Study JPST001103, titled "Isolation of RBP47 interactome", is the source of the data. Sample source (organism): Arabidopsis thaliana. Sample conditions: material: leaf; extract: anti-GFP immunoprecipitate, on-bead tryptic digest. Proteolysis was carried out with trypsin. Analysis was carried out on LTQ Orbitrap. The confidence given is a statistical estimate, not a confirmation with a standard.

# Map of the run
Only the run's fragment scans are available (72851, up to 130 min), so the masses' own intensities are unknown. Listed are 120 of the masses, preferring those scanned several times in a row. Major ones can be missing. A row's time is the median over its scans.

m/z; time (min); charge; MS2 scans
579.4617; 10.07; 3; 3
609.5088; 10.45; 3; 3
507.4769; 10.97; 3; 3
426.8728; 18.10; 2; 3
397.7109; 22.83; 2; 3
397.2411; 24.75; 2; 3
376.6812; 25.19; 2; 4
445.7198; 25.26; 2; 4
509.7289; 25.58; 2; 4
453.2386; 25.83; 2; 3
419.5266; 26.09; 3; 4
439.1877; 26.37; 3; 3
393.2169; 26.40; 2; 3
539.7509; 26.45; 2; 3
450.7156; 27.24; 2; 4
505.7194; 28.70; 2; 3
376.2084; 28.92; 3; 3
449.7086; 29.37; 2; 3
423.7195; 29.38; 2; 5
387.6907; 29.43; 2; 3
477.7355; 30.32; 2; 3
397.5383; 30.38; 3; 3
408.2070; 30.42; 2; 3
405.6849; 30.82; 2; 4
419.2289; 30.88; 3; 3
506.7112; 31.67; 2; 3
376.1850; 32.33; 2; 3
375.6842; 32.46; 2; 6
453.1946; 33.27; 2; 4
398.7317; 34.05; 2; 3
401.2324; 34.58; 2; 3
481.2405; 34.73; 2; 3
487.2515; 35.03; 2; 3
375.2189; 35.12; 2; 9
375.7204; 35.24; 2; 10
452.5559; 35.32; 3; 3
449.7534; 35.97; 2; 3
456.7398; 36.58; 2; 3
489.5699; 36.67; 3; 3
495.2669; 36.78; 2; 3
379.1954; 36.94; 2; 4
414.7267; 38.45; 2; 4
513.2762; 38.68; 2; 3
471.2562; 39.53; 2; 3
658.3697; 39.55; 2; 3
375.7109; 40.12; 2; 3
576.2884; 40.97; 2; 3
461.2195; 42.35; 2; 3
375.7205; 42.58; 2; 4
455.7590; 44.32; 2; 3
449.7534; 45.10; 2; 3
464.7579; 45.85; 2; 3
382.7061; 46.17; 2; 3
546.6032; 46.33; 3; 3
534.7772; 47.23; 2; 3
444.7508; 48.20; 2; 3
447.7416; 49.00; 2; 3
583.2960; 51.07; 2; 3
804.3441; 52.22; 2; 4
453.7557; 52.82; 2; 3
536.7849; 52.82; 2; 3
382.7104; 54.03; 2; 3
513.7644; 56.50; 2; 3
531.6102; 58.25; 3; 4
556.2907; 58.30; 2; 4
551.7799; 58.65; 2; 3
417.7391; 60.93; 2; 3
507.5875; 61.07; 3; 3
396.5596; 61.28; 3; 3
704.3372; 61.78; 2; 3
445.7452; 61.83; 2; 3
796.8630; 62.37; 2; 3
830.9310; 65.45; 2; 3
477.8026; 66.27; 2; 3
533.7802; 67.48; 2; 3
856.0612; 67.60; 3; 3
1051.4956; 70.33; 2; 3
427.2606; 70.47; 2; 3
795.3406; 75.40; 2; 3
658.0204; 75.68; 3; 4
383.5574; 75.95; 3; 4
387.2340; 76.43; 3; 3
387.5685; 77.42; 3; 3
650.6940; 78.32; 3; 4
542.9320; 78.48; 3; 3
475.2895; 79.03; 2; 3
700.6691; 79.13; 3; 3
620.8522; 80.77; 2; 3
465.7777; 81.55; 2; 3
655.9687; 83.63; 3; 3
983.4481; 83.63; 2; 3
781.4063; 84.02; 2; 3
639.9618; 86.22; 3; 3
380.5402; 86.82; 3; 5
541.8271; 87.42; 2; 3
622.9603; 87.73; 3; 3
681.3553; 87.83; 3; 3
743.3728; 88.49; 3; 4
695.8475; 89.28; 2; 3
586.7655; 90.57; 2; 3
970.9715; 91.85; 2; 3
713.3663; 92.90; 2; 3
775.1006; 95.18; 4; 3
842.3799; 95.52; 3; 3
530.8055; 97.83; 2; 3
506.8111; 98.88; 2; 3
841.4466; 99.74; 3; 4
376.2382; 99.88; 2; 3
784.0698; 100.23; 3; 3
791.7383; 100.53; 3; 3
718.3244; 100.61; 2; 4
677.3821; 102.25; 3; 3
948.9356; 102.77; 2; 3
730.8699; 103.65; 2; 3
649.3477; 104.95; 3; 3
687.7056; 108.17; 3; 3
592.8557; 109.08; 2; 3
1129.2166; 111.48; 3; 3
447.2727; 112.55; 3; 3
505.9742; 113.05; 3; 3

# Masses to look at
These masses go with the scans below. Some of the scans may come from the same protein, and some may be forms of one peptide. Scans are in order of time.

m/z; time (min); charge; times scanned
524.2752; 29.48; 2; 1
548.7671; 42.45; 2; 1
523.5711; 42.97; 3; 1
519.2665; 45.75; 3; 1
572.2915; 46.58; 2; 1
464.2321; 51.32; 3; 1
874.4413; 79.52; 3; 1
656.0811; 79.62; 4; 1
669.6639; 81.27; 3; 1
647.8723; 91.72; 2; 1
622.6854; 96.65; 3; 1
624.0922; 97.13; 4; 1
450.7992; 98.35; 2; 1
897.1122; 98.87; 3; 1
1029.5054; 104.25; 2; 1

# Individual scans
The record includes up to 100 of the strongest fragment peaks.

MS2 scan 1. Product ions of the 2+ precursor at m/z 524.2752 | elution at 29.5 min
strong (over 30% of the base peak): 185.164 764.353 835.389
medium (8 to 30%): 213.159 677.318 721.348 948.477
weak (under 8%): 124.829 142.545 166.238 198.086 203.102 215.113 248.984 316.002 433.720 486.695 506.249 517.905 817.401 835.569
Leading candidate: VLASGNTTER (confidence 0.99)
Protein: Actin-related protein 4 (ARP4, Q84M92)
Marked peaks: 185.164 [a2], 203.102 [int TT], 213.159 [b2], 506.249 [y4], 677.318 [y6], 764.353 [y7], 835.389 [y8], 948.477 [y9]

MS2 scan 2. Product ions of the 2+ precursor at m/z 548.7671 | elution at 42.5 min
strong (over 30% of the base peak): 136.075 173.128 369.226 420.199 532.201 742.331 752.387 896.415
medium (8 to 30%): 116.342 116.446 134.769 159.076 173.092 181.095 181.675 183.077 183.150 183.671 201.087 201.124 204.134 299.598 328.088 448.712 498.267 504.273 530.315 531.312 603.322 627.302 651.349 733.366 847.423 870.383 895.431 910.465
Leading candidate: SLGPDEEPPR (confidence 0.99)
Protein: Calponin-like domain protein (At1g20970, F4HWC3)
Marked peaks: 173.128 [a2], 201.124 [b2], 369.226 [y3], 420.199 [y7(2+)], 448.712 [y8(2+)], 498.267 [y4], 627.302 [y5], 742.331 [y6], 896.415 [y8]

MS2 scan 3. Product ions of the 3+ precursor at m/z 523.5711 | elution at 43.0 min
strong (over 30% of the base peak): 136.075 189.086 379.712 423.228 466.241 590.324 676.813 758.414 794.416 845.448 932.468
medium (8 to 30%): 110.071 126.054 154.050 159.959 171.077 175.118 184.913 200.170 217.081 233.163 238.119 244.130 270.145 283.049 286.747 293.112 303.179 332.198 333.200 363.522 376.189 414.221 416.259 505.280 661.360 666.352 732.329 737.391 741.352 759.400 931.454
Leading candidate: SEYEEHGASYIQR (confidence 0.99)
Protein: Actin-related protein 4 (ARP4, Q84M92)
Marked peaks: 110.071 [immonium H], 136.075 [immonium Y], 175.118 [y1], 189.086 [a2], 217.081 [b2], 293.112 [int EY], 303.179 [y2], 416.259 [y3], 466.241 [y8(2+)], 666.352 [y5], 676.813 [y11(2+)], 732.329 [y12-H2O(2+)], 737.391 [y6], 794.416 [y7]

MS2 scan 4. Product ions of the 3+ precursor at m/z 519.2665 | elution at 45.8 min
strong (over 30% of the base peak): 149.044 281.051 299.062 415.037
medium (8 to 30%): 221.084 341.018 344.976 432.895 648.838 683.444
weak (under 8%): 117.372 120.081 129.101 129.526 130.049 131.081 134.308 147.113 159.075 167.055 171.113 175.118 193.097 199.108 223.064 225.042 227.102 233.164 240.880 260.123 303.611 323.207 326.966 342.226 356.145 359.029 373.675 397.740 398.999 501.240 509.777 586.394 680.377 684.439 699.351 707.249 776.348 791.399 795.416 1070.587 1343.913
Leading candidate: SATPEEEEPPKLTK (confidence 0.90)
Protein: Calponin-like domain protein (At1g20970, F4HWC3)
Marked peaks: 129.101 [y1-H2O], 131.081 [a2], 147.113 [y1], 159.075 [b2], 260.123 [b3], 342.226 [y6(2+)], 397.740 [y7-H2O(2+)], 432.895 [y11(3+)], 586.394 [y5], 648.838 [y11(2+)], 683.444 [y6], 699.351 [y12(2+)], 1070.587 [y9]

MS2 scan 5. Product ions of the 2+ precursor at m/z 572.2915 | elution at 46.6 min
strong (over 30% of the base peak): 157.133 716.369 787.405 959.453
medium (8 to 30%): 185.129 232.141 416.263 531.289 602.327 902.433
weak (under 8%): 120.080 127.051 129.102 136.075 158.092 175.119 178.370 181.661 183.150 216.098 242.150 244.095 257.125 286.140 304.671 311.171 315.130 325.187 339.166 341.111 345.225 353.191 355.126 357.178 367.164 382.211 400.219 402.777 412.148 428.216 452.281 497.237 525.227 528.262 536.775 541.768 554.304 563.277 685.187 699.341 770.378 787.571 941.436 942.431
Leading candidate: ALGDANADAIGR (confidence 0.99)
Protein: Ribulose bisphosphate carboxylase/oxygenase activase, chloroplastic (RCA, P10896)
Marked peaks: 157.133 [a2], 158.092 [y1-NH3], 175.119 [y1], 185.129 [b2], 232.141 [y2], 242.150 [b3], 244.095 [int GDA], 257.125 [int ANA], 286.140 [int LGD], 339.166 [b4-H2O], 345.225 [y3], 357.178 [b4], 400.219 [a5], 416.263 [y4], 428.216 [b5], 525.227 [b6-NH3], 528.262 [y11-NH3(2+)], 531.289 [y5], 536.775 [y11(2+)], 602.327 [y6], 699.341 [y7-NH3], 716.369 [y7], 770.378 [y8-NH3], 787.405 [y8], 902.433 [y9], 942.431 [y10-NH3], 959.453 [y10]

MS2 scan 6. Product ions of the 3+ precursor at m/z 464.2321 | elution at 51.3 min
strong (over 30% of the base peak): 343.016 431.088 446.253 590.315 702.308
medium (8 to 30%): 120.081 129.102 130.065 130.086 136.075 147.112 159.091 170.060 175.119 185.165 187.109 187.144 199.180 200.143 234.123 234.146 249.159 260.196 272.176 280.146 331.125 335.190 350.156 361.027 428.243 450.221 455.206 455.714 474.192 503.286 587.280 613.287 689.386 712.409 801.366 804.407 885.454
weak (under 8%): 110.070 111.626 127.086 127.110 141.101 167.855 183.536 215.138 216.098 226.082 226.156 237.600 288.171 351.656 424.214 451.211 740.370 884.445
Leading candidate: SDRDLDVSQDLK (confidence 0.99)
Protein: Calponin-like domain protein (At1g20970, F4HWC3)
Marked peaks: 129.102 [y1-H2O], 130.086 [y1-NH3], 147.112 [y1], 237.600 [b4(2+)], 260.196 [y2], 331.125 [int SQD], 351.656 [b6(2+)], 474.192 [b4], 503.286 [y4], 587.280 [b5], 590.315 [y5], 689.386 [y6], 702.308 [b6], 801.366 [b7], 804.407 [y7]

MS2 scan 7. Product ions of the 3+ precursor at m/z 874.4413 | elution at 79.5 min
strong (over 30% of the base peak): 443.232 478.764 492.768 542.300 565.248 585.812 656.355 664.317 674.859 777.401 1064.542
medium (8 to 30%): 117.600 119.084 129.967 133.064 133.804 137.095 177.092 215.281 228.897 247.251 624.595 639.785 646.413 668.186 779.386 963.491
Leading candidate: LPSHALHEVVSSANDTSVIVSDDTK (confidence 0.90)
Protein: Calponin-like domain protein (At1g20970, F4HWC3)
Marked peaks: 443.232 [b8(2+)], 492.768 [b9(2+)], 542.300 [b10(2+)], 565.248 [y5], 585.812 [b11(2+)], 664.317 [y6], 777.401 [y7], 779.386 [b15(2+)], 963.491 [y9], 1064.542 [y10]

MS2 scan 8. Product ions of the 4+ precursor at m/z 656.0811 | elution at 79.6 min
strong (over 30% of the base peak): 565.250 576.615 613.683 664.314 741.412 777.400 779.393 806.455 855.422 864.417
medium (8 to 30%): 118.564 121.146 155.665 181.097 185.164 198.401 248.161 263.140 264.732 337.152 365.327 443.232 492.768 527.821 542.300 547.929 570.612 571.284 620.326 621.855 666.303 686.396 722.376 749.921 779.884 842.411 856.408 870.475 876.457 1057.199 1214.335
The same neutral mass as scan 7, in a different charge state and at about the same time. The peaks in common include that scan's b8(2+), b9(2+), b10(2+), b15(2+), y5, y6 and y7.
Leading candidate: LPSHALHEVVSSANDTSVIVSDDTK (confidence 0.90)
Protein: Calponin-like domain protein (At1g20970, F4HWC3)
Marked peaks: 248.161 [y2], 443.232 [b8(2+)], 492.768 [b9(2+)], 542.300 [b10(2+)], 565.250 [y5], 620.326 [b12-H2O(2+)], 664.314 [y6], 777.400 [y7], 779.393 [b15(2+)], 864.417 [b17-H2O(2+)], 876.457 [y8]

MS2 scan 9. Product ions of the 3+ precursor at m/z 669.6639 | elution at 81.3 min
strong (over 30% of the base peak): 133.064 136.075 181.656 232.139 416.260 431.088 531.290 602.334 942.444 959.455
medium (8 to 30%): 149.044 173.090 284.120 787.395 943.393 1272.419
Compared with scan 5, this peptide measures about 863.40 Da heavier. Recurring here: scan 5's y2, y4, y5, y6, y8 and y10.
Leading candidate: AETYLSQAALGDANADAIGR (confidence 0.90)
Protein: Ribulose bisphosphate carboxylase/oxygenase activase, chloroplastic (RCA, P10896)
Marked peaks: 136.075 [immonium Y], 173.090 [a2], 232.139 [y2], 284.120 [b3-H2O], 416.260 [y4], 531.290 [y5], 602.334 [y6], 787.395 [y8], 942.444 [y10-NH3], 959.455 [y10]

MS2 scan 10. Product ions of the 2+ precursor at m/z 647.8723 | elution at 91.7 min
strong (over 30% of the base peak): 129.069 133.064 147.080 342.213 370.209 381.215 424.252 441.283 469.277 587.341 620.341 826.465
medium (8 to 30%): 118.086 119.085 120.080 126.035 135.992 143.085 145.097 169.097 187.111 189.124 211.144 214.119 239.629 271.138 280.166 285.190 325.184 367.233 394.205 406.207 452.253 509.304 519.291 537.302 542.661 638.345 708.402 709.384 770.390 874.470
Leading candidate: VGGVGVPAAPSITAV (confidence 0.90)
Marked peaks: 118.086 [y1], 189.124 [y2], 214.119 [b3], 271.138 [int GGVG], 325.184 [int GVPA], 342.213 [a5], 370.209 [b5], 441.283 [a6], 469.277 [b6], 537.302 [int PAAPSI], 587.341 [y6], 708.402 [b9], 826.465 [y9], 874.470 [b11-H2O]

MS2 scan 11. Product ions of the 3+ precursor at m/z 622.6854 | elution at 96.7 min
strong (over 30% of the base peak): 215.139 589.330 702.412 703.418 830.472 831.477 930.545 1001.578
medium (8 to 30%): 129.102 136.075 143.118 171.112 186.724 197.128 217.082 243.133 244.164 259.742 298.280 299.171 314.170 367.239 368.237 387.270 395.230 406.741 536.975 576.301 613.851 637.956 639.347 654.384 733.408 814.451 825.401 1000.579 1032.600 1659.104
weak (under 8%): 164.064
Leading candidate: AVKPDQPPSIVTELVSGK with an M+1 precursor (confidence 0.60)
Protein: Calponin-like domain protein (At1g20970, F4HWC3), if the peptide is right
Marked peaks: 129.102 [y1-H2O], 143.118 [a2], 171.112 [b2], 613.851 [y12(2+)], 639.347 [b6], 733.408 [y7], 1032.600 [y10]

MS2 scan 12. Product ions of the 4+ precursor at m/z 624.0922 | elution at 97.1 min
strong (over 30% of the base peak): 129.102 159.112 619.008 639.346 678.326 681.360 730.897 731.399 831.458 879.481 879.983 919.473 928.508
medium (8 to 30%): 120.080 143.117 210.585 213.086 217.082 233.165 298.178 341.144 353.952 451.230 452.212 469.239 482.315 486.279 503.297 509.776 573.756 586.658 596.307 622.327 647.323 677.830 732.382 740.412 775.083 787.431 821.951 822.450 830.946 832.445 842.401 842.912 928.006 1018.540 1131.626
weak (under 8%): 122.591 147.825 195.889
Leading candidate: AVKPDQPPSIVTELVSGKEEIEK (confidence 0.99)
Protein: Calponin-like domain protein (At1g20970, F4HWC3)
Marked peaks: 129.102 [y1-H2O], 143.117 [a2], 213.086 [int PD], 298.178 [int PSI], 341.144 [int PDQ], 451.230 [y8-H2O(2+)], 469.239 [int KPDQ], 509.776 [y9(2+)], 586.658 [y16(3+)], 619.008 [y17(3+)], 622.327 [b6-NH3], 639.346 [b6], 647.323 [y5], 681.360 [y12(2+)], 730.897 [y13(2+)], 731.399 [y13(2+) M+1], 732.382 [y20(3+)], 775.083 [y21(3+)], 787.431 [y14(2+)], 821.951 [y15-H2O(2+)], 822.450 [b16-H2O(2+)], 830.946 [y15(2+)], 831.458 [b16(2+)], 832.445 [y7], 879.481 [y16(2+)], 879.983 [y16(2+) M+1], 919.473 [y8], 928.006 [y17(2+)], 928.508 [y17(2+) M+1], 1018.540 [y9], 1131.626 [y10]

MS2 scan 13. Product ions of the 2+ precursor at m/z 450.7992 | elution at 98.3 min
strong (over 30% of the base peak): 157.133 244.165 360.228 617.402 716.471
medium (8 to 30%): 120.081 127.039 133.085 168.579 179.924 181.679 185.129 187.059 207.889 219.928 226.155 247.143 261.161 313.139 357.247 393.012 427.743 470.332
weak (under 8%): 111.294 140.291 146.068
Leading candidate: AIVFLLPK (confidence 0.99)
Protein: DEAD-box ATP-dependent RNA helicase 18 (RH18, Q9FLB0)
Marked peaks: 120.081 [immonium F], 157.133 [a2], 185.129 [b2], 226.155 [y2-H2O], 244.165 [y2], 247.143 [int VF], 261.161 [int FL], 357.247 [y3], 360.228 [int IVF], 470.332 [y4], 617.402 [y5], 716.471 [y6]

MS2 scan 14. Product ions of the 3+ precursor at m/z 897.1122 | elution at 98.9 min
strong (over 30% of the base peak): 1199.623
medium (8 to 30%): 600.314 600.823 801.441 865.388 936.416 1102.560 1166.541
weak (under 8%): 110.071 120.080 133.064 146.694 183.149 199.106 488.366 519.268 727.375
Leading candidate: GIFTSEETATENPIPTAETVVETPR (confidence 0.90)
Protein: Calponin-like domain protein (At1g20970, F4HWC3)
Marked peaks: 120.080 [immonium F], 199.106 [int PT], 600.314 [y11(2+)], 801.441 [y7], 865.388 [b8], 936.416 [b9], 1102.560 [y10], 1199.623 [y11]

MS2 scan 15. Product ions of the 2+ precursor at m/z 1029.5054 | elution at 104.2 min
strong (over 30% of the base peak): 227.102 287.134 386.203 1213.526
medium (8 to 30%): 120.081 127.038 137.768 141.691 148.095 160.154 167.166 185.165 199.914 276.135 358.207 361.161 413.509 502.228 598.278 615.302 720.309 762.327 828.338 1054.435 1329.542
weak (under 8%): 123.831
Leading candidate: TGQVPDPTSTDNPEFQIVL (confidence 0.60)
Protein: Adenosylhomocysteinase 1 (SAHH1, O23255), if the peptide is right
Marked peaks: 120.081 [immonium F], 227.102 [int PE], 276.135 [int FQ], 287.134 [b3], 358.207 [a4], 386.203 [b4], 502.228 [int PEFQ], 598.278 [b6], 1213.526 [b12]

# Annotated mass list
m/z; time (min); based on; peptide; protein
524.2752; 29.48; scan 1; VLASGNTTER; ARP4
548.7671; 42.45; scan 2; SLGPDEEPPR; Calponin-like domain protein (F4HWC3)
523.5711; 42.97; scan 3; SEYEEHGASYIQR; ARP4
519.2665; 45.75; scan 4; SATPEEEEPPKLTK; Calponin-like domain protein (F4HWC3)
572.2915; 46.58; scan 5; ALGDANADAIGR; RCA
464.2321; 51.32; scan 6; SDRDLDVSQDLK; Calponin-like domain protein (F4HWC3)
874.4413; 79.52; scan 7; LPSHALHEVVSSANDTSVIVSDDTK; Calponin-like domain protein (F4HWC3)
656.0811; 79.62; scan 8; LPSHALHEVVSSANDTSVIVSDDTK; Calponin-like domain protein (F4HWC3)
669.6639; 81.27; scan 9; AETYLSQAALGDANADAIGR; RCA
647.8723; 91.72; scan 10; VGGVGVPAAPSITAV; -
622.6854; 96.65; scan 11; AVKPDQPPSIVTELVSGK with an M+1 precursor (uncertain); Calponin-like domain protein (F4HWC3), if the peptide is right
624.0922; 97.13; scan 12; AVKPDQPPSIVTELVSGKEEIEK; Calponin-like domain protein (F4HWC3)
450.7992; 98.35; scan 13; AIVFLLPK; RH18
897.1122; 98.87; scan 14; GIFTSEETATENPIPTAETVVETPR; Calponin-like domain protein (F4HWC3)
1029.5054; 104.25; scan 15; TGQVPDPTSTDNPEFQIVL (uncertain); SAHH1, if the peptide is right

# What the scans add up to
- Scans 1 and 3: 2 peptides of Actin-related protein 4 (ARP4, Q84M92). These scans cover residues 392-401 and 426-438 of its 441 residues.
- Scans 2, 4, 6, 7, 8, 12 and 14: 6 peptides of Calponin-like domain protein (At1g20970, F4HWC3). These scans cover residues 219-230, 485-509, 1075-1084, 1145-1181 and 1259-1283 of its 1364 residues. Scan 11 may belong here too.
- Scans 5 and 9: 2 peptides of Ribulose bisphosphate carboxylase/oxygenase activase, chloroplastic (RCA, P10896). These scans cover residues 413-432 of its 474 residues.